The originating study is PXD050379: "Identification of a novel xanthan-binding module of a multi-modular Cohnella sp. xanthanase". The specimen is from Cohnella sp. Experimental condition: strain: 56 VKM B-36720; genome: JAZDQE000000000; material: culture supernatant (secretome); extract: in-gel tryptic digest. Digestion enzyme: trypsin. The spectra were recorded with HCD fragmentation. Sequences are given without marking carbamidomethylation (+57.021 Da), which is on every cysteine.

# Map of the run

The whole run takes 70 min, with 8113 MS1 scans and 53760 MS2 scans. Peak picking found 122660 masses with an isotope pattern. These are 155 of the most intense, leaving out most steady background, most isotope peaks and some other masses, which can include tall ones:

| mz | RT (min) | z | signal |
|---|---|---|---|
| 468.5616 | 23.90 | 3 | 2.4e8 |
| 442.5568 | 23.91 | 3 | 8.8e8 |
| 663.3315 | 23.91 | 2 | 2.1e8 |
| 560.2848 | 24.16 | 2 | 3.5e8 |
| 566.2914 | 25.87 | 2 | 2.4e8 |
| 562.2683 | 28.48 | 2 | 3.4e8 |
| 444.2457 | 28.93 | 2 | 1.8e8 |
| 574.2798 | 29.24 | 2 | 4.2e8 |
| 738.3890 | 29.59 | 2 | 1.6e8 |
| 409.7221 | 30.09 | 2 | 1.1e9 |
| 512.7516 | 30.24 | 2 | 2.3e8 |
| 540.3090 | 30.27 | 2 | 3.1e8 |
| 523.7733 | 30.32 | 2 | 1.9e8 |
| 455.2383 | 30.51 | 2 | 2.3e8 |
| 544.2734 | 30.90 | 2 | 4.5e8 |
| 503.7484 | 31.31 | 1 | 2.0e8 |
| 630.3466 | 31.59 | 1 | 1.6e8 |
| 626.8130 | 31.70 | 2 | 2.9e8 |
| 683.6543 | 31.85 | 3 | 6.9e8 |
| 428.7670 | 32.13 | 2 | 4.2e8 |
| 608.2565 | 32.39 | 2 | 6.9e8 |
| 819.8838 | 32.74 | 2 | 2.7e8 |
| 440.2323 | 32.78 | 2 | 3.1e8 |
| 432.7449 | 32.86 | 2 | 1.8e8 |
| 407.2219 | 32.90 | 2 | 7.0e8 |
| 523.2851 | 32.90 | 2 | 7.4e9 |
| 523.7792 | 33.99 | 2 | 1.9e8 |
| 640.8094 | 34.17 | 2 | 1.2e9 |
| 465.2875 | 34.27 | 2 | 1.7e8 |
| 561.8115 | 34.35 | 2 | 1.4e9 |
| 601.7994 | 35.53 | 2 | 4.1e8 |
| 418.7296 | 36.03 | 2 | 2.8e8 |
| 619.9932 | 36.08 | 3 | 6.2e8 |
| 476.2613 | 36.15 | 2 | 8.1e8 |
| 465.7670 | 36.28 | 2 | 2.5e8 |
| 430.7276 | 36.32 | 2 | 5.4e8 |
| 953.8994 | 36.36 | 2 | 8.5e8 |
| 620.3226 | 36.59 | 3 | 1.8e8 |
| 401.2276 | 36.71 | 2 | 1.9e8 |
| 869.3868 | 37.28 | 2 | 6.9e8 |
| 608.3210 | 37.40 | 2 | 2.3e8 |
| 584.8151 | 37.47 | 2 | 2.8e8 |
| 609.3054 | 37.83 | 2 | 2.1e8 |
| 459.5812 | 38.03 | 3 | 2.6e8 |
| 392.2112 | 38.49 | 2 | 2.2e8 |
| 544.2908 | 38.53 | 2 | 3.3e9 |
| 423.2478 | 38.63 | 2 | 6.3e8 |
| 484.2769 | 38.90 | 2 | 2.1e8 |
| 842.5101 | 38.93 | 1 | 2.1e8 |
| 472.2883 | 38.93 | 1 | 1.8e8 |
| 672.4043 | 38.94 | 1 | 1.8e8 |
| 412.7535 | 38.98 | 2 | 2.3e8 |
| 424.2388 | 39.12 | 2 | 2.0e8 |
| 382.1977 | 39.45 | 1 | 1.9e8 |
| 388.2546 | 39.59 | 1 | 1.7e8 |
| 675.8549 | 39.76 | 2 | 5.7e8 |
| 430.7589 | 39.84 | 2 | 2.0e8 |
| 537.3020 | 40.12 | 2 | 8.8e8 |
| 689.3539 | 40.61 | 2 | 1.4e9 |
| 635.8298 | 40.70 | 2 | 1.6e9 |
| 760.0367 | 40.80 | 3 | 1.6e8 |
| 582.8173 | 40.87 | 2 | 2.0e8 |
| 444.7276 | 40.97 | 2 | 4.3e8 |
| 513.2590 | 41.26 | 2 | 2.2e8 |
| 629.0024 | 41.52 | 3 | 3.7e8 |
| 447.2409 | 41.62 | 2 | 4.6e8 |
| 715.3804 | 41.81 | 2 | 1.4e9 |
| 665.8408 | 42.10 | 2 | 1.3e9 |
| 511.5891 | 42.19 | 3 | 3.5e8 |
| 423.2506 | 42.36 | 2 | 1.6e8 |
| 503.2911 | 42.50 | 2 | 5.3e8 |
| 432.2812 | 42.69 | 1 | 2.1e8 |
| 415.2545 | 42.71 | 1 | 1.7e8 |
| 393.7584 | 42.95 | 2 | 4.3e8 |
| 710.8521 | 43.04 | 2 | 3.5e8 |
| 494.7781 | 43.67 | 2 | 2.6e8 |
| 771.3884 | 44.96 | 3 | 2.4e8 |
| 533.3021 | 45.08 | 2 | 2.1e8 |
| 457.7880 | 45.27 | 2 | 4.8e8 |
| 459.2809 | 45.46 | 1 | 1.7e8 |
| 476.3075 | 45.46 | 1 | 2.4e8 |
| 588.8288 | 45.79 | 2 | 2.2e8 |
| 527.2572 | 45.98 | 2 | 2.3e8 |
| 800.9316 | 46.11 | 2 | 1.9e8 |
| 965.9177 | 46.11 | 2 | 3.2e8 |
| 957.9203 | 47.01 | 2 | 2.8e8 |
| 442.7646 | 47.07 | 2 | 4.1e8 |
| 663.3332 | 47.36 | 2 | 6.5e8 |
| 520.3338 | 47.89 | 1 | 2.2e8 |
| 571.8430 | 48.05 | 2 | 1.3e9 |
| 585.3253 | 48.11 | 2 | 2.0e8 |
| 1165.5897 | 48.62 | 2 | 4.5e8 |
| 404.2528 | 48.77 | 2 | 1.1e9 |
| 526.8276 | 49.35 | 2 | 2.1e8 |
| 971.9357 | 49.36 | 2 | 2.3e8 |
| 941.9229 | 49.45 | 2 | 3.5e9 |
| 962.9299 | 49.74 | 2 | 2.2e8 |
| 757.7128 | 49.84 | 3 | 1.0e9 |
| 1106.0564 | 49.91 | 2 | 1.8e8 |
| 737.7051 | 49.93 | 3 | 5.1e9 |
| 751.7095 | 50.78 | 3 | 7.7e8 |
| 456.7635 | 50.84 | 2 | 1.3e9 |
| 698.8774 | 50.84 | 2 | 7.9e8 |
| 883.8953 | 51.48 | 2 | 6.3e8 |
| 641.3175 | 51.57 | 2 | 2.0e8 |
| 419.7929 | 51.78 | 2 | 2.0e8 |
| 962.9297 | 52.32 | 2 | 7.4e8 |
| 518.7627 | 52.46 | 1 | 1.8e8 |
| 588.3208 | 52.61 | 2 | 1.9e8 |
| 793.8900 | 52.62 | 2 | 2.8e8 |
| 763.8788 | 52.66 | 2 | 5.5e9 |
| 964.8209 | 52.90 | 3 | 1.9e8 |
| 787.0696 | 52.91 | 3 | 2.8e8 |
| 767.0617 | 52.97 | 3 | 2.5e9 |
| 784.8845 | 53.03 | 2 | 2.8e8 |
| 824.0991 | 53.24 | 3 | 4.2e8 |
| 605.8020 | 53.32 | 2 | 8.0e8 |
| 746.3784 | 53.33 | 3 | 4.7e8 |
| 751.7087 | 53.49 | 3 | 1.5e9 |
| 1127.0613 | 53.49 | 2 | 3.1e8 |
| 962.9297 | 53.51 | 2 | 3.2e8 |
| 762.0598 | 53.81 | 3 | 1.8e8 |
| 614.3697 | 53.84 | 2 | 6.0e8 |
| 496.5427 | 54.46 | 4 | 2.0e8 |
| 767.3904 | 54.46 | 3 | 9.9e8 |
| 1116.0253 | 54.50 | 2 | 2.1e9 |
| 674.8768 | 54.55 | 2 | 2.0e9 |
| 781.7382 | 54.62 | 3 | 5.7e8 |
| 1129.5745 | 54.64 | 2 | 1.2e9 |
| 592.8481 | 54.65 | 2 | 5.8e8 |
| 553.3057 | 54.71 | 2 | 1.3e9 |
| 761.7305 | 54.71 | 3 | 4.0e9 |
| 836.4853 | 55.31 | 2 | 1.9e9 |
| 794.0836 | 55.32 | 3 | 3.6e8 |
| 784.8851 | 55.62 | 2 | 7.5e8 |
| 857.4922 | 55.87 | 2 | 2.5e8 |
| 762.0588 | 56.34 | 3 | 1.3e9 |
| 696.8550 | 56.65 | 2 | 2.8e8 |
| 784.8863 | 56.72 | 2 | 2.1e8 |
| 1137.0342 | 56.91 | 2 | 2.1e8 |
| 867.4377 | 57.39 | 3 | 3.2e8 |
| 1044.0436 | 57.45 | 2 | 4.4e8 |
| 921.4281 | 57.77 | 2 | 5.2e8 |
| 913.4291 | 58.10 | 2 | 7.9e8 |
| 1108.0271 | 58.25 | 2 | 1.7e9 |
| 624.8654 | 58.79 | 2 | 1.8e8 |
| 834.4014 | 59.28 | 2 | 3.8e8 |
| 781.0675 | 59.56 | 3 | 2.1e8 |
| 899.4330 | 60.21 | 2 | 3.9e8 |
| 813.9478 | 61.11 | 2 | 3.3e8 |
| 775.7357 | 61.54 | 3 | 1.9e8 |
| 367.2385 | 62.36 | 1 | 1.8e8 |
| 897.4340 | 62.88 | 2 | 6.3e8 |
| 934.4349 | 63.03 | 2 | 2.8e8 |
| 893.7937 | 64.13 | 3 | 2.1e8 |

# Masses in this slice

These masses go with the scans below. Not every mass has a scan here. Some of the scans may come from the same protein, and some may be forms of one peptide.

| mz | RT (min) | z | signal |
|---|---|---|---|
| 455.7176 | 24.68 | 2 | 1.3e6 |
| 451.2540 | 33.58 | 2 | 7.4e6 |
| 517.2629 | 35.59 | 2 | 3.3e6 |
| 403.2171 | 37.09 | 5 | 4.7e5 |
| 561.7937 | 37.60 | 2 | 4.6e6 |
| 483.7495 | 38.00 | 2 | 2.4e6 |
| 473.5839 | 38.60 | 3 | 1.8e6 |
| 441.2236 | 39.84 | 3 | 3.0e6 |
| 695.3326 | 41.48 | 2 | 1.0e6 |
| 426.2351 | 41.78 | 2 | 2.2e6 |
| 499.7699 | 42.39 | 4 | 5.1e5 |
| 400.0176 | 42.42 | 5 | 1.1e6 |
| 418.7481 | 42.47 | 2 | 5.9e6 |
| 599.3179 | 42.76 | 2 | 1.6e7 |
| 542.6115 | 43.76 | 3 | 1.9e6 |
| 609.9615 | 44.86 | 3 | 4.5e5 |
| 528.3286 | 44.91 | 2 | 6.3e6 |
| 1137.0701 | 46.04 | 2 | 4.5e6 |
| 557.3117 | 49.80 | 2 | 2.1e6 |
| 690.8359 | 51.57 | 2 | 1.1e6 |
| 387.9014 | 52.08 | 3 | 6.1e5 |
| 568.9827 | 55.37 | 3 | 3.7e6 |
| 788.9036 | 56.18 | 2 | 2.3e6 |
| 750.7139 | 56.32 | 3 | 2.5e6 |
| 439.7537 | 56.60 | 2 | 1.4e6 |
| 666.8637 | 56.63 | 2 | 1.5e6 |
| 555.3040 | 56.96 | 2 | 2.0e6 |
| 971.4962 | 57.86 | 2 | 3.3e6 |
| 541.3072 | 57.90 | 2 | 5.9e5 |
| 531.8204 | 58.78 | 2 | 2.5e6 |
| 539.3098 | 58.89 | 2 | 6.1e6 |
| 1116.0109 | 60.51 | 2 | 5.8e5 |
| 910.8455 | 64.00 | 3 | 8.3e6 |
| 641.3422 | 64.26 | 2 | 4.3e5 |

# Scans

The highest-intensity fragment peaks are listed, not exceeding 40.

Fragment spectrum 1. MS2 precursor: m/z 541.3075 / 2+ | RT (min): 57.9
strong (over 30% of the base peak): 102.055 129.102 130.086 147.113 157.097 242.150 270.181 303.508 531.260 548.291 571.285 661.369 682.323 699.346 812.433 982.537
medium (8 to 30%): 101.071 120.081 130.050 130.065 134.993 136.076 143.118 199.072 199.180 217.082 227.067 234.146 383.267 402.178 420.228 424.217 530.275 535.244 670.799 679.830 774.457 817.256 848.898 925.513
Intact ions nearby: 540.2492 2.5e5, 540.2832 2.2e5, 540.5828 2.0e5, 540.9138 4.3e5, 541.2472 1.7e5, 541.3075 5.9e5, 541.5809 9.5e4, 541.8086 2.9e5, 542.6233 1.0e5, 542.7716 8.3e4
Sequence: VGILQFW[+3.9949]SK (prob. 90%)
From: ABC transporter substrate-binding protein (KB449_34325, A0ABT6TT71, Cohnella hashimotonis)
Ions assigned: 101.071 -> imm. Q, 120.081 -> imm. F, 129.102 -> a2, 130.086 -> y1-NH3, 147.113 -> y1, 157.097 -> b2, 234.146 -> y2, 242.150 -> internal LQ, 270.181 -> b3, 383.267 -> b4, 424.217 -> y3, 571.285 -> y4, 682.323 -> y5-NH3, 699.346 -> y5, 812.433 -> y6, 925.513 -> y7, 982.537 -> y8

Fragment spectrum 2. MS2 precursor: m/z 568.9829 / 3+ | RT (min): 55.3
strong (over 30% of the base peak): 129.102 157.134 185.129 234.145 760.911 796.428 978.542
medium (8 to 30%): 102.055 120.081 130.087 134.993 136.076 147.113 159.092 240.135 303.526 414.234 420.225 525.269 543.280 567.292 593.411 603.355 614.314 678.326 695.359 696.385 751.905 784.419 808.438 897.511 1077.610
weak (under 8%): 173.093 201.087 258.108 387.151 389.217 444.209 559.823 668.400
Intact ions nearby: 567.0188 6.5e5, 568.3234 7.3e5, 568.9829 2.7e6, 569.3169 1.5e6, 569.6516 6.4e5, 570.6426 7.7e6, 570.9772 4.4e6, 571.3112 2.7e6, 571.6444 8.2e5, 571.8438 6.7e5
Sequence: IAEGEKVGILQFWSK (prob. 99%)
From: ABC transporter substrate-binding protein (KB449_34325, A0ABT6TT71, Cohnella hashimotonis)
Ions assigned: 102.055 -> imm. E, 120.081 -> imm. F, 129.102 -> y1-H2O, 130.087 -> y1-NH3, 147.113 -> y1, 157.134 -> a2, 159.092 -> imm. W, 173.093 -> internal AE-CO, 185.129 -> b2, 201.087 -> internal AE, 234.145 -> y2, 258.108 -> internal AEG, 387.151 -> internal AEGE, 389.217 -> internal LQF, 414.234 -> internal GEKV, 420.225 -> y3, 444.209 -> internal EGEK, 567.292 -> y4, 603.355 -> y10^2, 678.326 -> y5-NH3, 695.359 -> y5, 696.385 -> y12^2, 751.905 -> y13-H2O^2, 760.911 -> y13^2, 784.419 -> b8, 796.428 -> y14^2, 808.438 -> y6, 897.511 -> b9, 978.542 -> y8, 1077.610 -> y9

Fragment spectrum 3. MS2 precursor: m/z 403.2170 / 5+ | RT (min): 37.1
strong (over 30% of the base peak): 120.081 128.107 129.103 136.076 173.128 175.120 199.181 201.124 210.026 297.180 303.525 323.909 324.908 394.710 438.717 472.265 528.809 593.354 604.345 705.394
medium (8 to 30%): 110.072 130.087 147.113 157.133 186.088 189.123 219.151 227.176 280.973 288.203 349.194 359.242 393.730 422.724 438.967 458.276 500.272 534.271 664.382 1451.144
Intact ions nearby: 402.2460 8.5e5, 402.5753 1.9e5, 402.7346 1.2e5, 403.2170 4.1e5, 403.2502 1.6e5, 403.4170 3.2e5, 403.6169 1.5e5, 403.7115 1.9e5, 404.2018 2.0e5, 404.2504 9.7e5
Sequence: LIGQSDM[+15.9949]SHIHIAPHALR (prob. 90%)
From: PrkA family serine protein kinase (KB449_06955, A0ABT6TCZ9, Cohnella hashimotonis)
Ions assigned: 110.072 -> imm. H, 175.120 -> y1, 199.181 -> a2, 227.176 -> b2, 288.203 -> y2, 297.180 -> y5^2, 359.242 -> y3, 534.271 -> y14^3, 593.354 -> y5, 664.382 -> y6

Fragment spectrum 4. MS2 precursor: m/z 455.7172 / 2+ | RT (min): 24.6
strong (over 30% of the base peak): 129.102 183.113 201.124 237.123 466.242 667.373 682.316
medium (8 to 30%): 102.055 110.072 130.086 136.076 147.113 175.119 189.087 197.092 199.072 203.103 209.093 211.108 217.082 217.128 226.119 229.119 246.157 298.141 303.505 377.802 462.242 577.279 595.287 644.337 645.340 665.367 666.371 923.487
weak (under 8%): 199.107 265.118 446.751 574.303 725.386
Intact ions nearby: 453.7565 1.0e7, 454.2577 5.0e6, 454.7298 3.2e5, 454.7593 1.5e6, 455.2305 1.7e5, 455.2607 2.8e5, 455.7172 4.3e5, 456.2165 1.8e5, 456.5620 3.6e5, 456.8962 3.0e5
Sequence: EVSEGYAR (prob. 99%)
From: Large ribosomal subunit protein bL9 (rplI, A0ABT6TRN1, Cohnella hashimotonis)
Ions assigned: 102.055 -> a1, 136.076 -> imm. Y, 175.119 -> y1, 189.087 -> internal SE-CO, 199.072 -> internal SE-H2O, 201.124 -> a2, 211.108 -> b2-H2O, 217.082 -> internal SE, 229.119 -> b2, 246.157 -> y2, 466.242 -> y4, 577.279 -> y5-H2O, 595.287 -> y5, 682.316 -> y6

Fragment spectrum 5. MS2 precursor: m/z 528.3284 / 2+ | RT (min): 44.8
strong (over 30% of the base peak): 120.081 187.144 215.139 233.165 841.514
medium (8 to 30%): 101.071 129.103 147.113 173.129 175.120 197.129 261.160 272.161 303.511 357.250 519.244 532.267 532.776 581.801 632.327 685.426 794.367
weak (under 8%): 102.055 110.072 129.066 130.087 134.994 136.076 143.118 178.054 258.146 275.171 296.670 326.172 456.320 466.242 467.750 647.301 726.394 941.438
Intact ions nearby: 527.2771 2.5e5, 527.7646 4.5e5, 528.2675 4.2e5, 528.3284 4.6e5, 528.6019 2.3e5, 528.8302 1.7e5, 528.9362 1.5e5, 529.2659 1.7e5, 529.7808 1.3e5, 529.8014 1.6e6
Sequence: TLGVTQVPLK (prob. 99%)
From: Large ribosomal subunit protein bL9 (rplI, A0ABT6TRN1, Cohnella hashimotonis)
Ions assigned: 101.071 -> imm. Q, 129.103 -> y1-H2O, 130.087 -> y1-NH3, 147.113 -> y1, 187.144 -> a2, 197.129 -> b2-H2O, 215.139 -> b2, 258.146 -> internal GVT, 272.161 -> b3, 357.250 -> y3, 456.320 -> y4, 685.426 -> y6, 841.514 -> y8

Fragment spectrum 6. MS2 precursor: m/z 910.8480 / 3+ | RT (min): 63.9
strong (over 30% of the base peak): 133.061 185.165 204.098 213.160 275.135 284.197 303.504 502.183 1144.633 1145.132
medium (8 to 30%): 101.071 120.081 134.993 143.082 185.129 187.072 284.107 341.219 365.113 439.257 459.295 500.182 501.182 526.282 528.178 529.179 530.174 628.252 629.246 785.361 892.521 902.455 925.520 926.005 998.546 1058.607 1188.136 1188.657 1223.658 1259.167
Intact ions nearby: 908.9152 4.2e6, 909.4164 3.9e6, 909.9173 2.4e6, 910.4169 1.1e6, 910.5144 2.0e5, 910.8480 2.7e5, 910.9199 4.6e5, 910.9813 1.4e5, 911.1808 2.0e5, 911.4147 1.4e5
Sequence: VLGATPDLIIVSNYFKPEVVDALQK as its M+1 isotope (prob. 85%)
From: ABC transporter substrate-binding protein (KB449_34325, A0ABT6TT71, Cohnella hashimotonis)
Ions assigned: 101.071 -> imm. Q, 120.081 -> imm. F, 185.165 -> a2, 213.160 -> b2, 341.219 -> b4, 439.257 -> internal PDLI, 459.295 -> y4, 925.520 -> y16^2, 998.546 -> y9, 1144.633 -> y20^2, 1145.132 -> y20^2 iso1, 1259.167 -> y23^2

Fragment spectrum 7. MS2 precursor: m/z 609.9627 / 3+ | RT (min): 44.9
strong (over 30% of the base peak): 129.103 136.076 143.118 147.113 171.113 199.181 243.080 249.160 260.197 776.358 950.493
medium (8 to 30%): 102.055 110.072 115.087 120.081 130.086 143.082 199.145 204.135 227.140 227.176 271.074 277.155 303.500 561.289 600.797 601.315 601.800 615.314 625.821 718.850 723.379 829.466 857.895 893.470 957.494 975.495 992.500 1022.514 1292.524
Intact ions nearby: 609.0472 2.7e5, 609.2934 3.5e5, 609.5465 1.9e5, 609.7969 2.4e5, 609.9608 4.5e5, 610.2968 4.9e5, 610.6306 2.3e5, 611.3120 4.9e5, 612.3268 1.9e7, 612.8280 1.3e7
Sequence: LYDGEEVEGFKDADLK (prob. 99%)
From: PrkA family serine protein kinase (KB449_06955, A0ABT6TCZ9, Cohnella hashimotonis)
Ions assigned: 102.055 -> imm. E, 120.081 -> imm. F, 129.103 -> y1-H2O, 130.086 -> y1-NH3, 136.076 -> imm. Y, 147.113 -> y1, 249.160 -> a2, 260.197 -> y2, 277.155 -> b2, 561.289 -> y5, 625.821 -> y11^2, 718.850 -> y13^2, 776.358 -> y14^2, 857.895 -> y15^2, 893.470 -> y8, 1022.514 -> y9

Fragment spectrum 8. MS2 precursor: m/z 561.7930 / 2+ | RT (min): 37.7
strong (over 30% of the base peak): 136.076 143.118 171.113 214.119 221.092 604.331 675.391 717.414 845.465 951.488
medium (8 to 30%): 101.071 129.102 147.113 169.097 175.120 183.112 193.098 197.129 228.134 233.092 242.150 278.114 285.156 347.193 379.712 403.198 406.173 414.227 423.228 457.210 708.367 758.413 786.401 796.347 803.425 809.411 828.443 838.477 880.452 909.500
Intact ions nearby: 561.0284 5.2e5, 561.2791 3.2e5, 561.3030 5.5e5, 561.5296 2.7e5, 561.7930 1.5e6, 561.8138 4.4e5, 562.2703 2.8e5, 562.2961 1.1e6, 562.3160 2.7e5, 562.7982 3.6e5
Sequence: GYVQIATDGAK (prob. 50%)
From: Large ribosomal subunit protein bL9 (rplI, A0ABT6TRN1, Cohnella hashimotonis), if the peptide is right
Ions assigned: 101.071 -> imm. Q, 129.102 -> y1-H2O, 136.076 -> imm. Y, 147.113 -> y1, 193.098 -> a2, 221.092 -> b2, 786.401 -> y8-NH3, 803.425 -> y8

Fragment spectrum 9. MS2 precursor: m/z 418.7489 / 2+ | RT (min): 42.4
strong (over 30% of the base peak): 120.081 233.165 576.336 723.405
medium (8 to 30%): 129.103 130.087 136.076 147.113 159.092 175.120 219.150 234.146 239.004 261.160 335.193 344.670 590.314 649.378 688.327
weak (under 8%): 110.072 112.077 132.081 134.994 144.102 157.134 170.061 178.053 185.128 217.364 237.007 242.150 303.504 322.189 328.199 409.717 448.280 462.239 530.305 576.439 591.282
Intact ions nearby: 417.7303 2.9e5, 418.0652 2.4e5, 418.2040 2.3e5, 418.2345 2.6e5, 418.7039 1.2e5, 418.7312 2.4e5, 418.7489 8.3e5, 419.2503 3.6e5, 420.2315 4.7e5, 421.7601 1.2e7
Sequence: LFGAITSK (prob. 99%)
From: Large ribosomal subunit protein bL9 (rplI, A0ABT6TRN1, Cohnella hashimotonis)
Ions assigned: 120.081 -> imm. F, 129.103 -> y1-H2O, 130.087 -> y1-NH3, 147.113 -> y1, 157.134 -> internal AI-CO, 185.128 -> internal AI, 233.165 -> a2, 234.146 -> y2, 242.150 -> internal GAI, 261.160 -> b2, 335.193 -> y3, 448.280 -> y4, 576.336 -> y6, 723.405 -> y7

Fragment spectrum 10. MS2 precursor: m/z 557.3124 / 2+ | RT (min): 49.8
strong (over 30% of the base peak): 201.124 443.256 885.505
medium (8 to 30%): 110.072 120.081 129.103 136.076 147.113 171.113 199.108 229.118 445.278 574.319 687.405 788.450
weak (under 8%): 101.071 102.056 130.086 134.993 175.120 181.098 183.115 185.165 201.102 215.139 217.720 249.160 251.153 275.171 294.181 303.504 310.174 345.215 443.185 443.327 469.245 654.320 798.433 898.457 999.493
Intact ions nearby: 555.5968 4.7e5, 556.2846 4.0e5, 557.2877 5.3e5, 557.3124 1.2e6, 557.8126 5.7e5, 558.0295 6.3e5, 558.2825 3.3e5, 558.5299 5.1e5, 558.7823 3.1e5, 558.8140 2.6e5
Sequence: DIPTLEGIGAK (prob. 99%)
From: ABC transporter substrate-binding protein (KB449_18490, A0ABT6TJF5, Cohnella hashimotonis)
Ions assigned: 102.056 -> imm. E, 129.103 -> y1-H2O, 130.086 -> y1-NH3, 147.113 -> y1, 171.113 -> internal GI, 181.098 -> internal PT-H2O, 199.108 -> internal PT, 201.124 -> a2, 215.139 -> internal TL, 229.118 -> b2, 275.171 -> y3, 443.256 -> y9^2, 445.278 -> y5, 574.319 -> y6, 687.405 -> y7, 788.450 -> y8, 885.505 -> y9

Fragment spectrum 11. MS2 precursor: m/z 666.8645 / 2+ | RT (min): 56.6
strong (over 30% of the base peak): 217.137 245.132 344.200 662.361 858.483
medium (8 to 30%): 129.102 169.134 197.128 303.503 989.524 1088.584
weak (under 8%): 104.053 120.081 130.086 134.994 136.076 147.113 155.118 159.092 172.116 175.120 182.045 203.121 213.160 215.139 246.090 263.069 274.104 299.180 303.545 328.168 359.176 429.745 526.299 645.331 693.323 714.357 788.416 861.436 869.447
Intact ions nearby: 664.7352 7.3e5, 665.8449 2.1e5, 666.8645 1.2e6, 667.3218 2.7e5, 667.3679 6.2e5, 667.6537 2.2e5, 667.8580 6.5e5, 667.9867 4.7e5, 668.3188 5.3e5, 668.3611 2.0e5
Sequence: MIVMPVPYNLR (prob. 99%)
From: PrkA family serine protein kinase (KB449_06955, A0ABT6TCZ9, Cohnella hashimotonis)
Ions assigned: 104.053 -> imm. M, 136.076 -> imm. Y, 169.134 -> internal PV-CO, 175.120 -> y1, 197.128 -> internal PV, 213.160 -> internal IV, 217.137 -> a2, 245.132 -> b2, 328.168 -> internal VMP, 344.200 -> b3, 429.745 -> y7^2, 645.331 -> y5-NH3, 662.361 -> y5, 858.483 -> y7, 989.524 -> y8, 1088.584 -> y9

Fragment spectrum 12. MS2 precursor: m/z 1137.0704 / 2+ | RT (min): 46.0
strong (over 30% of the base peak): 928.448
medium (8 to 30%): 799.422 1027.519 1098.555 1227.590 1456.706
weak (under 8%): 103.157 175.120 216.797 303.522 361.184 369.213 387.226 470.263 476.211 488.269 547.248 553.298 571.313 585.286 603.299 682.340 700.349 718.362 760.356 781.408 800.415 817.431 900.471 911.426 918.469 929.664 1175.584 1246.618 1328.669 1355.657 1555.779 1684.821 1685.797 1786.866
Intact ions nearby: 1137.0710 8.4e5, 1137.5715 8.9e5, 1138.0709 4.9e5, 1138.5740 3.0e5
Sequence: TLTATTEVTQEAVPANVADADR (prob. 99%)
From: ABC transporter substrate-binding protein (KB449_34325, A0ABT6TT71, Cohnella hashimotonis)
Ions assigned: 175.120 -> y1, 361.184 -> y3, 369.213 -> b4-H2O, 387.226 -> b4, 470.263 -> b5-H2O, 476.211 -> y4, 488.269 -> b5, 547.248 -> y5, 571.313 -> b6-H2O, 700.349 -> b7-H2O, 718.362 -> b7, 760.356 -> y7, 799.422 -> b8-H2O, 817.431 -> b8, 900.471 -> b9-H2O, 911.426 -> y9-NH3, 918.469 -> b9, 928.448 -> y9, 1027.519 -> y10, 1098.555 -> y11, 1175.584 -> b11, 1227.590 -> y12, 1246.618 -> b12, 1328.669 -> b13-NH3, 1355.657 -> y13, 1456.706 -> y14, 1555.779 -> y15, 1684.821 -> y16

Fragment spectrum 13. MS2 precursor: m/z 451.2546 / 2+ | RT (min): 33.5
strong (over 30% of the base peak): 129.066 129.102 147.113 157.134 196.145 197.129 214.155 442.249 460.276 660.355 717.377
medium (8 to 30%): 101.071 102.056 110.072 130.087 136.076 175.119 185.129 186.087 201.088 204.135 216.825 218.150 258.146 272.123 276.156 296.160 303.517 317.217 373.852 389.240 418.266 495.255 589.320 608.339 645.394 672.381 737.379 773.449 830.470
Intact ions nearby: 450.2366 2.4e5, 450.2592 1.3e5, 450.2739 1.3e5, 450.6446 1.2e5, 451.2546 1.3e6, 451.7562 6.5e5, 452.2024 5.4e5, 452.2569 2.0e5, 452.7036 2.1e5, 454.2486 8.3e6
Sequence: QIAEALEK (prob. 99%)
From: Large ribosomal subunit protein bL9 (rplI, A0ABT6TRN1, Cohnella hashimotonis)
Ions assigned: 101.071 -> a1, 102.056 -> imm. E, 129.102 -> y1-H2O, 130.087 -> y1-NH3, 147.113 -> y1, 157.134 -> internal IA-CO, 185.129 -> internal IA, 201.088 -> internal AE, 214.155 -> a2, 258.146 -> y2-H2O, 272.123 -> internal AEA, 276.156 -> y2, 296.160 -> b3-NH3, 389.240 -> y3, 442.249 -> prec-H2O^2, 460.276 -> y4, 495.255 -> b5-H2O, 589.320 -> y5, 608.339 -> b6-H2O, 660.355 -> y6, 737.379 -> b7-H2O

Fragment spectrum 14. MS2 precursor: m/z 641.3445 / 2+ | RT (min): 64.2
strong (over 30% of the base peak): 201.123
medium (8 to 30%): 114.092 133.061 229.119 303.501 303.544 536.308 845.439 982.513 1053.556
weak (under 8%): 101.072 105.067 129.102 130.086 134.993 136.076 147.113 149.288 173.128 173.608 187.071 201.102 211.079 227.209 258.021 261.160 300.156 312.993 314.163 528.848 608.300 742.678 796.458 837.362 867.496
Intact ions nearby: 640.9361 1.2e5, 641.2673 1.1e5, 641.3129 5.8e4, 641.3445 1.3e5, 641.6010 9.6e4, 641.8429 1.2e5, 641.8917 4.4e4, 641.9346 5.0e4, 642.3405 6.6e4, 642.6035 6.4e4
Sequence: DIADAFLFEIK (prob. 90%)
From: Transglutaminase domain-containing protein (KB449_17200, A0ABT6TIQ5, Cohnella hashimotonis)
Ions assigned: 129.102 -> y1-H2O, 130.086 -> y1-NH3, 147.113 -> y1, 187.071 -> internal AD, 201.123 -> a2, 229.119 -> b2, 261.160 -> internal FL, 300.156 -> b3, 536.308 -> y4, 796.458 -> y6, 867.496 -> y7, 982.513 -> y8, 1053.556 -> y9

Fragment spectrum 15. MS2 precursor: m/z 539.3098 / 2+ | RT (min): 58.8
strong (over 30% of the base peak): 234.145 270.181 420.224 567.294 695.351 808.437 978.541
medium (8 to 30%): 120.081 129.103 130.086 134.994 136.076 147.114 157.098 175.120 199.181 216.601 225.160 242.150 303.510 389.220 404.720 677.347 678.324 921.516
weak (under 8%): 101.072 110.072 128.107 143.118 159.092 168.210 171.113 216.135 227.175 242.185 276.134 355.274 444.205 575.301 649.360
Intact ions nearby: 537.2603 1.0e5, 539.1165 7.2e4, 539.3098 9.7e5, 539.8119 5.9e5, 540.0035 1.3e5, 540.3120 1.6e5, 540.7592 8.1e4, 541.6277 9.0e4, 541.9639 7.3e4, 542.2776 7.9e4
Relative to scan 1, the neutral mass is about 4.00 Da lighter. Recurring here: scan 1's b2, b3, y1 and y2. Shifted by that mass: scan 1's y3 to 420.224, y4 to 567.294, y5 to 695.351, y6 to 808.437, y7 to 921.516.
Sequence: VGILQFWSK (prob. 99%)
From: ABC transporter substrate-binding protein (KB449_34325, A0ABT6TT71, Cohnella hashimotonis)
Ions assigned: 101.072 -> imm. Q, 120.081 -> imm. F, 129.103 -> a2, 130.086 -> y1-NH3, 143.118 -> internal GI-CO, 147.114 -> y1, 157.098 -> b2, 159.092 -> imm. W, 171.113 -> internal GI, 199.181 -> internal IL-CO, 216.135 -> y2-H2O, 227.175 -> internal IL, 234.145 -> y2, 242.150 -> internal LQ, 242.185 -> a3, 270.181 -> b3, 276.134 -> internal QF, 389.220 -> internal LQF, 404.720 -> y6^2, 420.224 -> y3, 567.294 -> y4, 575.301 -> internal LQFW, 677.347 -> y5-H2O, 678.324 -> y5-NH3, 695.351 -> y5, 808.437 -> y6, 921.516 -> y7, 978.541 -> y8

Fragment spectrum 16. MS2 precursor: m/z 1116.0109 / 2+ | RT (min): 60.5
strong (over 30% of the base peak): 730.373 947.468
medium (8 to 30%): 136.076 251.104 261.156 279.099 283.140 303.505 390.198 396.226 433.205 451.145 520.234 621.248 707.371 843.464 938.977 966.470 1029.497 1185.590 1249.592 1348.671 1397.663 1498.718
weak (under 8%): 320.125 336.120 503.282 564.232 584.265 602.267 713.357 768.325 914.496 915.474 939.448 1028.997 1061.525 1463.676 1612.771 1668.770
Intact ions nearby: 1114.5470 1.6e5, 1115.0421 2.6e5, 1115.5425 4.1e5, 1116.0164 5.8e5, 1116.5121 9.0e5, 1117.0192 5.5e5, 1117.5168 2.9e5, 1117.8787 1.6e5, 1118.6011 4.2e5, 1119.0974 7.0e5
Sequence: SSYPGQITGNMICDGFLEGGK (prob. 40%)
Ions assigned: 136.076 -> imm. Y, 261.156 -> y3, 283.140 -> internal PGQ, 320.125 -> b3-H2O, 390.198 -> y4, 396.226 -> internal PGQI, 433.205 -> internal DGFL, 503.282 -> y5, 707.371 -> y7, 1249.592 -> b12

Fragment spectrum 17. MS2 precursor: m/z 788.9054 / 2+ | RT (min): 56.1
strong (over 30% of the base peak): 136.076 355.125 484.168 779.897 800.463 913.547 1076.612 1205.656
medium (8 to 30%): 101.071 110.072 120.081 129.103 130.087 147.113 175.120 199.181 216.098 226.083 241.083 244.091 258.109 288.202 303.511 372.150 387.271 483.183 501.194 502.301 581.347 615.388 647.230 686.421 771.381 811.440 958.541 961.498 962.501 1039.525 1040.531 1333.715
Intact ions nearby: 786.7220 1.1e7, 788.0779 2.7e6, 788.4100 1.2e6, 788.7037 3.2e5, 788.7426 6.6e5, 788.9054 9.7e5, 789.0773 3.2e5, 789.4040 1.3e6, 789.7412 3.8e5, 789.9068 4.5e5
Sequence: QDQEYINALDVLR (prob. 99%)
From: PrkA family serine protein kinase (KB449_06955, A0ABT6TCZ9, Cohnella hashimotonis)
Ions assigned: 101.071 -> a1, 136.076 -> imm. Y, 175.120 -> y1, 216.098 -> a2, 226.083 -> b2-H2O, 244.091 -> b2, 258.109 -> internal QE, 288.202 -> y2, 355.125 -> b3-NH3, 372.150 -> b3, 387.271 -> y3, 483.183 -> b4-H2O, 484.168 -> b4-NH3, 501.194 -> b4, 502.301 -> y4, 615.388 -> y5, 647.230 -> b5-NH3, 686.421 -> y6, 779.897 -> prec-H2O^2, 800.463 -> y7, 913.547 -> y8, 1076.612 -> y9, 1205.656 -> y10, 1333.715 -> y11

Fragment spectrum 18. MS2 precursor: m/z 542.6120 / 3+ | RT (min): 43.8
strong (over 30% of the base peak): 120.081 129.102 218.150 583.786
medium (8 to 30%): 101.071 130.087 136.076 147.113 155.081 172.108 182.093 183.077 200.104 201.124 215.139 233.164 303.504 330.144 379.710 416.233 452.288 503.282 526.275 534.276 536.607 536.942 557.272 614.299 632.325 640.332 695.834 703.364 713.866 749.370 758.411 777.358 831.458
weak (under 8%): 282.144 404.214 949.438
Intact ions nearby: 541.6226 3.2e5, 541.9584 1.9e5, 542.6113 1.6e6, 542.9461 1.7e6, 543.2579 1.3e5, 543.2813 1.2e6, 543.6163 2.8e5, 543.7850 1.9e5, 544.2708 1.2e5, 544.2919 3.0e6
Sequence: QAFLDSFKAE[+14.0157]AADAK (prob. 55%) / QAFLDSFK[+14.0157]AEAADAK (prob. 25%) / QAFLDSFKAEAAD[+14.0157]AK (prob. 5%)
Too few site-determining ions to place the modification firmly.
From: ABC transporter substrate-binding protein (KB449_34325, A0ABT6TT71, Cohnella hashimotonis)
Ions assigned (first sequence): 101.071 -> a1, 120.081 -> imm. F, 129.102 -> y1-H2O, 130.087 -> y1-NH3, 147.113 -> y1, 172.108 -> a2, 182.093 -> b2-H2O, 183.077 -> b2-NH3, 200.104 -> b2, 201.124 -> y2-NH3, 218.150 -> y2, 330.144 -> b3-NH3, 404.214 -> y4, 526.275 -> y10^2, 536.607 -> prec-H2O^3, 536.942 -> prec-NH3^3, 557.272 -> b5-H2O, 583.786 -> y11^2, 640.332 -> y12^2, 695.834 -> b13-H2O^2, 713.866 -> y13^2

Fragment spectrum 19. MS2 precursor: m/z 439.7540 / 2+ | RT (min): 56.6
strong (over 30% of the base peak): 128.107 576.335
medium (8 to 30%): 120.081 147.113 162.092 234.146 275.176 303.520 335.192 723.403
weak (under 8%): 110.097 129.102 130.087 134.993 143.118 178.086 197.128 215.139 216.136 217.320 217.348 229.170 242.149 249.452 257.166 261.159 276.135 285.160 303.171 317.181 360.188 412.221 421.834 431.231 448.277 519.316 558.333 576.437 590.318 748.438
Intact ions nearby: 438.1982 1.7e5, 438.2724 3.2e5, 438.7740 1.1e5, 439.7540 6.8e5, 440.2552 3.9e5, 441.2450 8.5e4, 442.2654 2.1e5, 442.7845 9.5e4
Compared with scan 9, the neutral mass is about 42.01 Da heavier. The peaks in common include that scan's y1, y2, y3, y4, y6 and y7. Shifted by that mass: that scan's b2 to 303.171.
Sequence: [+42.0106]-LFGAITSK (prob. 85%)
From: Large ribosomal subunit protein bL9 (rplI, A0ABT6TRN1, Cohnella hashimotonis)
Ions assigned: 120.081 -> imm. F, 128.107 -> a1, 129.102 -> y1-H2O, 130.087 -> y1-NH3, 147.113 -> y1, 197.128 -> internal IT-H2O, 215.139 -> internal IT, 216.136 -> y2-H2O, 234.146 -> y2, 242.149 -> internal GAI, 275.176 -> a2, 276.135 -> internal FGA, 285.160 -> b2-H2O, 303.171 -> b2, 317.181 -> y3-H2O, 335.192 -> y3, 360.188 -> b3, 431.231 -> b4, 448.277 -> y4, 519.316 -> y5, 558.333 -> y6-H2O, 576.335 -> y6, 723.403 -> y7

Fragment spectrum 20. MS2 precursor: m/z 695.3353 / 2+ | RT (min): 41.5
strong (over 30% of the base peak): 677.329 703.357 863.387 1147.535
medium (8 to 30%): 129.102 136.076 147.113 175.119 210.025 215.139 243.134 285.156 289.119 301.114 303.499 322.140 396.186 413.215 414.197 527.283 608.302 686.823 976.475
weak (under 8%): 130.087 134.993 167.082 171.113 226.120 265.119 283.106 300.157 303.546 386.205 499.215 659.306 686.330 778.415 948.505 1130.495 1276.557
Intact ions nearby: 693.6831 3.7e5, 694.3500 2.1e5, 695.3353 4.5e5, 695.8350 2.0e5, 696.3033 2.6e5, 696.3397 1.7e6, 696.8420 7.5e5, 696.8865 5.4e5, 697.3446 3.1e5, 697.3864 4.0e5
Sequence: IEGNLCPSCALR (prob. 99%)
From: PrkA family serine protein kinase (KB449_06955, A0ABT6TCZ9, Cohnella hashimotonis)
Ions assigned: 175.119 -> y1, 215.139 -> a2, 243.134 -> b2, 283.106 -> internal EGN-H2O, 285.156 -> internal GNL, 300.157 -> b3, 301.114 -> internal EGN, 386.205 -> a4, 396.186 -> b4-H2O, 414.197 -> b4, 527.283 -> b5, 686.330 -> prec-H2O^2, 686.823 -> prec-NH3^2, 703.357 -> y6, 863.387 -> y7, 976.475 -> y8, 1147.535 -> y10

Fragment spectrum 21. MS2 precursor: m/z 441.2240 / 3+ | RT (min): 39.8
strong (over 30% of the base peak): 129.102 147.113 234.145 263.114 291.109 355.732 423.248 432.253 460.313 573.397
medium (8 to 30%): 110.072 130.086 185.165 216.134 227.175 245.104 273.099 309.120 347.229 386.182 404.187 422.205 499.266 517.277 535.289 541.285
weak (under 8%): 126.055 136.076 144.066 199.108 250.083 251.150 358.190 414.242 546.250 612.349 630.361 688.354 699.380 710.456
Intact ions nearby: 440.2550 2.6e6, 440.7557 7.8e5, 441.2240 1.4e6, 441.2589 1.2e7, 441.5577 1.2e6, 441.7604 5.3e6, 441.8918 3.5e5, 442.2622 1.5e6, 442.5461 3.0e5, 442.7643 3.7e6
Sequence: LVEEYFHSAAR (prob. 60%) / SSIEETQEALSK (prob. 20%)
Different peptides fit this precursor.
From: PrkA family serine protein kinase (KB449_06955, A0ABT6TCZ9, Cohnella hashimotonis), if the peptide is right
Ions assigned (first sequence): 110.072 -> imm. H, 136.076 -> imm. Y, 185.165 -> a2, 541.285 -> y5, 546.250 -> y9-H2O^2, 688.354 -> y6

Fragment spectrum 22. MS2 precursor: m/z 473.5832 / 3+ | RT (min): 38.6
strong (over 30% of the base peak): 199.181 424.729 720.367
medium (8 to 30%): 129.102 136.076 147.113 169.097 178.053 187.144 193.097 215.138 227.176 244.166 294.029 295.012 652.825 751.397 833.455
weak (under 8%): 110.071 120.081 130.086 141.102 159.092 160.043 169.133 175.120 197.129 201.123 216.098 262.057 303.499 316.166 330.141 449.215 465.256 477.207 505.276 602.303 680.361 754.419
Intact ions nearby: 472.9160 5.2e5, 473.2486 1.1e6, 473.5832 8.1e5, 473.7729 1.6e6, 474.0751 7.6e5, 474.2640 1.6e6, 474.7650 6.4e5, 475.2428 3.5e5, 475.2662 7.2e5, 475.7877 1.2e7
Sequence: LTWNKEEQELK as its M+1 isotope (prob. 75%)
From: Transglutaminase domain-containing protein (KB449_17200, A0ABT6TIQ5, Cohnella hashimotonis), if the peptide is right
Ions assigned: 129.102 -> y1-H2O, 130.086 -> y1-NH3, 147.113 -> y1, 159.092 -> imm. W, 187.144 -> a2, 197.129 -> b2-H2O, 215.138 -> b2, 602.303 -> y9^2, 652.825 -> y10^2

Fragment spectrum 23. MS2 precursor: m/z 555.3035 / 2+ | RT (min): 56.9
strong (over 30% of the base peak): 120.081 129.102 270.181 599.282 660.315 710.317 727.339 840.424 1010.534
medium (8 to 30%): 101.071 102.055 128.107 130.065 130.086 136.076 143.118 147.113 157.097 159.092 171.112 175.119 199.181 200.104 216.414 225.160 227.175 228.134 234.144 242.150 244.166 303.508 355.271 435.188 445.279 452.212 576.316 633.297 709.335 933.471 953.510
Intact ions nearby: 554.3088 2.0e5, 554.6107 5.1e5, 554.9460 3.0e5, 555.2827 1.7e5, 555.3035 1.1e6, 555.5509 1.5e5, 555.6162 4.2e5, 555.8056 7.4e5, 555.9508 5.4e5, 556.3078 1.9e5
Compared with scan 15, this peptide measures about 31.99 Da heavier. The peaks in common include scan 15's b2, b3, y1 and y2. Moved by the same mass: scan 15's y3 to 452.212, y4 to 599.282, y5 to 727.339, y6 to 840.424, y7 to 953.510.
Sequence: VGILQFW[+31.9898]SK (prob. 90%)
From: ABC transporter substrate-binding protein (KB449_34325, A0ABT6TT71, Cohnella hashimotonis)
Ions assigned: 101.071 -> imm. Q, 120.081 -> imm. F, 129.102 -> a2, 130.086 -> y1-NH3, 143.118 -> internal GI-CO, 147.113 -> y1, 157.097 -> b2, 159.092 -> imm. W, 171.112 -> internal GI, 199.181 -> internal IL-CO, 227.175 -> internal IL, 234.144 -> y2, 242.150 -> internal LQ, 270.181 -> b3, 435.188 -> y3-NH3, 452.212 -> y3, 599.282 -> y4, 709.335 -> y5-H2O, 710.317 -> y5-NH3, 727.339 -> y5, 840.424 -> y6, 953.510 -> y7, 1010.534 -> y8

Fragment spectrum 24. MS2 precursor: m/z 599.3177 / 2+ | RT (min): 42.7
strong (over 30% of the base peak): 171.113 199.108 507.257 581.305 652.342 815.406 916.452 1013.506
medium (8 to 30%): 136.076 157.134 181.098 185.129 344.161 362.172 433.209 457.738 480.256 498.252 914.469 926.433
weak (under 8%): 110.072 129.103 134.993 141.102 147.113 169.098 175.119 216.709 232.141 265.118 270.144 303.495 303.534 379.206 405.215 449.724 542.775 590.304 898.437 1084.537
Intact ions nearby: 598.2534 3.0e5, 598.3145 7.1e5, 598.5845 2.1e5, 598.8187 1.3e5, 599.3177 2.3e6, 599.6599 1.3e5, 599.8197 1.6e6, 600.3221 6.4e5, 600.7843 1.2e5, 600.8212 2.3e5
Sequence: IAPTYATTFGR (prob. 99%)
From: ABC transporter substrate-binding protein (KB449_34325, A0ABT6TT71, Cohnella hashimotonis)
Ions assigned: 136.076 -> imm. Y, 141.102 -> internal AP-CO, 157.134 -> a2, 169.098 -> internal AP, 171.113 -> internal PT-CO, 175.119 -> y1, 181.098 -> internal PT-H2O, 185.129 -> b2, 199.108 -> internal PT, 232.141 -> y2, 265.118 -> internal TY, 270.144 -> internal APT, 344.161 -> internal PTY-H2O, 362.172 -> internal PTY, 379.206 -> y3, 433.209 -> internal APTY, 449.724 -> y8-H2O^2, 480.256 -> y4, 498.252 -> y9-H2O^2, 507.257 -> y9^2, 542.775 -> y10^2, 581.305 -> y5, 652.342 -> y6, 815.406 -> y7, 898.437 -> y8-H2O, 916.452 -> y8, 1013.506 -> y9, 1084.537 -> y10

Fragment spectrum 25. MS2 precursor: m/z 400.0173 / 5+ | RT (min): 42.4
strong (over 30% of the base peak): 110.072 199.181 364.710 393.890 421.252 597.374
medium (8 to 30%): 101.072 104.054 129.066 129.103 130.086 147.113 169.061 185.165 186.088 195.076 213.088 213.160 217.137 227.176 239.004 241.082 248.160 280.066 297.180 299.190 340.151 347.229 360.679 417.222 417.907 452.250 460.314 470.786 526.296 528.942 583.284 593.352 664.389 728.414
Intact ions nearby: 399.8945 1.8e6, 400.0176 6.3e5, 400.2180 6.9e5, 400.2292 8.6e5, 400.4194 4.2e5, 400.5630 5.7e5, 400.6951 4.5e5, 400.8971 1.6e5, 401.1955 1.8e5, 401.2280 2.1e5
Against scan 3, this peptide measures about 16.00 Da lighter. Shared peaks include that scan's b2, y5, y5^2 and y6. Shifted by that mass, divided by the ion's charge: that scan's y14^3 to 528.942.
Sequence: LIGQSDMSHIHIAPHALR (prob. 90%)
From: PrkA family serine protein kinase (KB449_06955, A0ABT6TCZ9, Cohnella hashimotonis)
Ions assigned: 101.072 -> imm. Q, 104.054 -> imm. M, 110.072 -> imm. H, 199.181 -> a2, 227.176 -> b2, 297.180 -> y5^2, 417.907 -> y11^3, 528.942 -> y14^3, 593.352 -> y5, 664.389 -> y6

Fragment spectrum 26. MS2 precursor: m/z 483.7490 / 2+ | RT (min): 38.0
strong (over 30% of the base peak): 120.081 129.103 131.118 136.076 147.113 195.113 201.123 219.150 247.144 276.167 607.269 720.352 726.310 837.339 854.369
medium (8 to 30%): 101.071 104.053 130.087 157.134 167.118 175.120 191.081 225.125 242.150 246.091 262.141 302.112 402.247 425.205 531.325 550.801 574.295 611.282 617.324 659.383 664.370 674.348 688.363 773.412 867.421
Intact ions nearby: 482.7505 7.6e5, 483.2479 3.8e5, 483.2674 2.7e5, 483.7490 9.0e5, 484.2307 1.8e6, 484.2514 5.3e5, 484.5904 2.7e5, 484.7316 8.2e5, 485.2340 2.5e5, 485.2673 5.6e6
Sequence: VFLSEDTR (prob. 99%)
From: PrkA family serine protein kinase (KB449_06955, A0ABT6TCZ9, Cohnella hashimotonis)
Ions assigned: 120.081 -> imm. F, 175.120 -> y1, 219.150 -> a2, 247.144 -> b2, 276.167 -> y2, 425.205 -> y7-H2O^2, 607.269 -> y5, 720.352 -> y6, 867.421 -> y7

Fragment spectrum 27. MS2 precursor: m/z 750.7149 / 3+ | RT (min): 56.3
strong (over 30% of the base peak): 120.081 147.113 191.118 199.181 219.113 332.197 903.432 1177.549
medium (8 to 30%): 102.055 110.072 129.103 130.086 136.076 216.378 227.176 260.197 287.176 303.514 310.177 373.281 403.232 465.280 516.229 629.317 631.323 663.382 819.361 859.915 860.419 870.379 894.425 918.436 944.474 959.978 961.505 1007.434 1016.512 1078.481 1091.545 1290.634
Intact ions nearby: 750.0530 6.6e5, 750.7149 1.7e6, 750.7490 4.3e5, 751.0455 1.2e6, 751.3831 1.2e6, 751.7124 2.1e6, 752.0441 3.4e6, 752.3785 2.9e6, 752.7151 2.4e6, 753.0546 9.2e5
Sequence: FALISADELIVAHTNESEYK (prob. 99%)
From: PrkA family serine protein kinase (KB449_06955, A0ABT6TCZ9, Cohnella hashimotonis)
Ions assigned: 102.055 -> imm. E, 110.072 -> imm. H, 120.081 -> imm. F, 129.103 -> y1-H2O, 130.086 -> y1-NH3, 136.076 -> imm. Y, 147.113 -> y1, 191.118 -> a2, 199.181 -> internal LI-CO, 219.113 -> b2, 227.176 -> internal LI, 310.177 -> y2, 332.197 -> b3, 859.915 -> y15^2, 860.419 -> y15^2 iso1, 870.379 -> y7, 894.425 -> y16-H2O^2, 903.432 -> y16^2, 959.978 -> y17^2, 1007.434 -> y8, 1016.512 -> y18^2, 1078.481 -> y9, 1177.549 -> y10, 1290.634 -> y11

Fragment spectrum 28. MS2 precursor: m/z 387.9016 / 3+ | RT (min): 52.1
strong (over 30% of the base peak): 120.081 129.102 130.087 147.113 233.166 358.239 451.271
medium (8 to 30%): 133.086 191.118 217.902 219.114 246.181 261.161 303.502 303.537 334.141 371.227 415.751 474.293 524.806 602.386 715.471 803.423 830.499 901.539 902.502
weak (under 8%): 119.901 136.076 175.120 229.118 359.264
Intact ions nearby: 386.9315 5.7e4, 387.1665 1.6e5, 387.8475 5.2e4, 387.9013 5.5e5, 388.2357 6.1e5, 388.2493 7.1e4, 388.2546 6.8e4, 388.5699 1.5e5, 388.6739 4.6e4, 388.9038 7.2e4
Sequence: LFADLKDIVK (prob. 99%)
From: PrkA family serine protein kinase (KB449_06955, A0ABT6TCZ9, Cohnella hashimotonis)
Ions assigned: 120.081 -> imm. F, 129.102 -> y1-H2O, 130.087 -> y1-NH3, 147.113 -> y1, 191.118 -> internal FA-CO, 219.114 -> internal FA, 229.118 -> internal DL, 233.166 -> a2, 246.181 -> y2, 261.161 -> b2, 334.141 -> internal FAD, 358.239 -> y6^2, 359.264 -> y3, 415.751 -> y7^2, 451.271 -> y8^2, 474.293 -> y4, 524.806 -> y9^2, 602.386 -> y5, 715.471 -> y6, 803.423 -> b7, 830.499 -> y7, 901.539 -> y8

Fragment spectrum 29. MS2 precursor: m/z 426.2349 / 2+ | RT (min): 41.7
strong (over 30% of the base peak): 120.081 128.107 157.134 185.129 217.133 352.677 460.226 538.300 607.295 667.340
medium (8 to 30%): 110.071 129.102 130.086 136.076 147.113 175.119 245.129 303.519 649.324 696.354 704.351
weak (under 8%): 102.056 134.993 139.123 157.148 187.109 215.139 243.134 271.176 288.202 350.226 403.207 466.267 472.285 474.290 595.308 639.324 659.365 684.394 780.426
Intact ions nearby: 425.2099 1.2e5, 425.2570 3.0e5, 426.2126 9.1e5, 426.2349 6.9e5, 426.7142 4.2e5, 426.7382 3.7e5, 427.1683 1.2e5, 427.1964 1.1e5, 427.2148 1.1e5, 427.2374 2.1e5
Sequence: ALESYLR (prob. 99%)
From: Transglutaminase domain-containing protein (KB449_17200, A0ABT6TIQ5, Cohnella hashimotonis)
Ions assigned: 102.056 -> imm. E, 136.076 -> imm. Y, 157.134 -> a2, 175.119 -> y1, 185.129 -> b2, 271.176 -> y2-NH3, 288.202 -> y2, 538.300 -> y4, 667.340 -> y5, 780.426 -> y6

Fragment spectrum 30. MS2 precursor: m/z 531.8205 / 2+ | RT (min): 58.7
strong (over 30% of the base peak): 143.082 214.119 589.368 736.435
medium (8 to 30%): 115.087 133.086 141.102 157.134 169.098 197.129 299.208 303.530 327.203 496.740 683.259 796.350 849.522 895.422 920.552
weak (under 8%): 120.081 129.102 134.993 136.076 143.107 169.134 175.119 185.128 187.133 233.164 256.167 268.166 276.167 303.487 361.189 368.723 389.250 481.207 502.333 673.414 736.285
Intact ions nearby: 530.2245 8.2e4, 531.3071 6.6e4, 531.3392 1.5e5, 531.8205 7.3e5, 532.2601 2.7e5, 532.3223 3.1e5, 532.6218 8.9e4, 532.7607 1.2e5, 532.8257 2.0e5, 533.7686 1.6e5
Sequence: AAAIFSILTR (prob. 99%)
From: PrkA family serine protein kinase (KB449_06955, A0ABT6TCZ9, Cohnella hashimotonis)
Ions assigned: 115.087 -> a2, 120.081 -> imm. F, 143.082 -> b2, 157.134 -> internal AI-CO, 175.119 -> y1, 185.128 -> internal AI, 214.119 -> b3, 256.167 -> internal AAI, 276.167 -> y2, 299.208 -> a4, 327.203 -> b4, 368.723 -> y6^2, 389.250 -> y3, 502.333 -> y4, 589.368 -> y5, 736.435 -> y6, 849.522 -> y7, 920.552 -> y8

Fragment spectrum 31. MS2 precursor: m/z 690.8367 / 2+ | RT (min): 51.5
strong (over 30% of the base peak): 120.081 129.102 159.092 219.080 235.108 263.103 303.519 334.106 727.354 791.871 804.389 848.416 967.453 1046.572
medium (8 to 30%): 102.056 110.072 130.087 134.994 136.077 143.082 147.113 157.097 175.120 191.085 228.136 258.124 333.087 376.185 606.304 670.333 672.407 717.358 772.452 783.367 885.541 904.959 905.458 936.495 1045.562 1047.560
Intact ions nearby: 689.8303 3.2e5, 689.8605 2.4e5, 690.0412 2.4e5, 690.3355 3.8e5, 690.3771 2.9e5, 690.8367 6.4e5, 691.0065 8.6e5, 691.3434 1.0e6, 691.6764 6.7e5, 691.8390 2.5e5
Sequence: no peptide assigned

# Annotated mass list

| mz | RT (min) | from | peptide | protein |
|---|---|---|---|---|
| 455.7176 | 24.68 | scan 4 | EVSEGYAR | rplI |
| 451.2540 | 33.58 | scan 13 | QIAEALEK | rplI |
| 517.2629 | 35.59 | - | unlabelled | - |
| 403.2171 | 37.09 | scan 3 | LIGQSDM[+15.9949]SHIHIAPHALR | PrkA family serine protein kinase (A0ABT6TCZ9) |
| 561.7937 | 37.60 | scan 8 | GYVQIATDGAK (uncertain) | rplI, if the peptide is right |
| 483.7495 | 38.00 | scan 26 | VFLSEDTR | PrkA family serine protein kinase (A0ABT6TCZ9) |
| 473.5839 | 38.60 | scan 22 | LTWNKEEQELK as its M+1 isotope (uncertain) | Transglutaminase domain-containing protein (A0ABT6TIQ5), if the peptide is right |
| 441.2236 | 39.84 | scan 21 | LVEEYFHSAAR (uncertain) | PrkA family serine protein kinase (A0ABT6TCZ9), if the peptide is right |
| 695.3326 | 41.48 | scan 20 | IEGNLCPSCALR | PrkA family serine protein kinase (A0ABT6TCZ9) |
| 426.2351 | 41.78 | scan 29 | ALESYLR | Transglutaminase domain-containing protein (A0ABT6TIQ5) |
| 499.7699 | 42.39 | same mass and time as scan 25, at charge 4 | LIGQSDMSHIHIAPHALR | PrkA family serine protein kinase (A0ABT6TCZ9) |
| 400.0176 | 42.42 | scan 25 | LIGQSDMSHIHIAPHALR | PrkA family serine protein kinase (A0ABT6TCZ9) |
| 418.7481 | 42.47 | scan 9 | LFGAITSK | rplI |
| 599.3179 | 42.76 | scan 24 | IAPTYATTFGR | ABC transporter substrate-binding protein (A0ABT6TT71) |
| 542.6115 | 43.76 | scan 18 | QAFLDSFKAE[+14.0157]AADAK (site uncertain) | ABC transporter substrate-binding protein (A0ABT6TT71) |
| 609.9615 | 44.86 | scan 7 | LYDGEEVEGFKDADLK | PrkA family serine protein kinase (A0ABT6TCZ9) |
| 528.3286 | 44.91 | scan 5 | TLGVTQVPLK | rplI |
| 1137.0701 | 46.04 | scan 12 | TLTATTEVTQEAVPANVADADR | ABC transporter substrate-binding protein (A0ABT6TT71) |
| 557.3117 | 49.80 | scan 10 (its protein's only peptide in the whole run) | DIPTLEGIGAK | ABC transporter substrate-binding protein (A0ABT6TJF5) (rests on one peptide) |
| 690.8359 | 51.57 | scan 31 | unlabelled | - |
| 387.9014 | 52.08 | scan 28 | LFADLKDIVK | PrkA family serine protein kinase (A0ABT6TCZ9) |
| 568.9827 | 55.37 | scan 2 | IAEGEKVGILQFWSK | ABC transporter substrate-binding protein (A0ABT6TT71) |
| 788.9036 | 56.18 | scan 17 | QDQEYINALDVLR | PrkA family serine protein kinase (A0ABT6TCZ9) |
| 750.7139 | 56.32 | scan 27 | FALISADELIVAHTNESEYK | PrkA family serine protein kinase (A0ABT6TCZ9) |
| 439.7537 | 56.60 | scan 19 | [+42.0106]-LFGAITSK | rplI |
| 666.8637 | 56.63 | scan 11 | MIVMPVPYNLR | PrkA family serine protein kinase (A0ABT6TCZ9) |
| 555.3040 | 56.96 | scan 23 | VGILQFW[+31.9898]SK | ABC transporter substrate-binding protein (A0ABT6TT71) |
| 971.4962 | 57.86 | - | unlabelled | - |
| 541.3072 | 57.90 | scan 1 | VGILQFW[+3.9949]SK | ABC transporter substrate-binding protein (A0ABT6TT71) |
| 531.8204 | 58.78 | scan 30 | AAAIFSILTR | PrkA family serine protein kinase (A0ABT6TCZ9) |
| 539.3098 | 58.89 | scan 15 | VGILQFWSK | ABC transporter substrate-binding protein (A0ABT6TT71) |
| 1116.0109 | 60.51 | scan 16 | SSYPGQITGNMICDGFLEGGK (only a guess) | - |
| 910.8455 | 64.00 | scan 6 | VLGATPDLIIVSNYFKPEVVDALQK as its M+1 isotope | ABC transporter substrate-binding protein (A0ABT6TT71) |
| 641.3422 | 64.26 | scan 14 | DIADAFLFEIK | Transglutaminase domain-containing protein (A0ABT6TIQ5) |

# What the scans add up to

- Scans 1, 2, 6, 12, 15, 18, 23 and 24: 6 peptides of ABC transporter substrate-binding protein (KB449_34325, A0ABT6TT71, Cohnella hashimotonis). These scans cover residues 135-170, 190-204, 211-225 and 252-273 of its 335 residues.
- Scans 3, 7, 11, 17, 20, 25, 26, 27, 28 and 30: 9 peptides of PrkA family serine protein kinase (KB449_06955, A0ABT6TCZ9, Cohnella hashimotonis). These scans cover residues 162-173, 190-197, 281-300, 315-325, 336-363, 380-395, 425-437 and 575-584 of its 631 residues. Scan 21 may belong here too.
- Scans 4, 5, 9, 13 and 19: 4 peptides of Large ribosomal subunit protein bL9 (rplI, A0ABT6TRN1, Cohnella hashimotonis). These scans cover residues 20-27, 89-104 and 122-131 of its 147 residues. Scan 8 may belong here too.
- Scans 14 and 29: 2 peptides of Transglutaminase domain-containing protein (KB449_17200, A0ABT6TIQ5, Cohnella hashimotonis). These scans cover residues 465-471 and 489-499 of its 746 residues. Scan 22 may belong here too.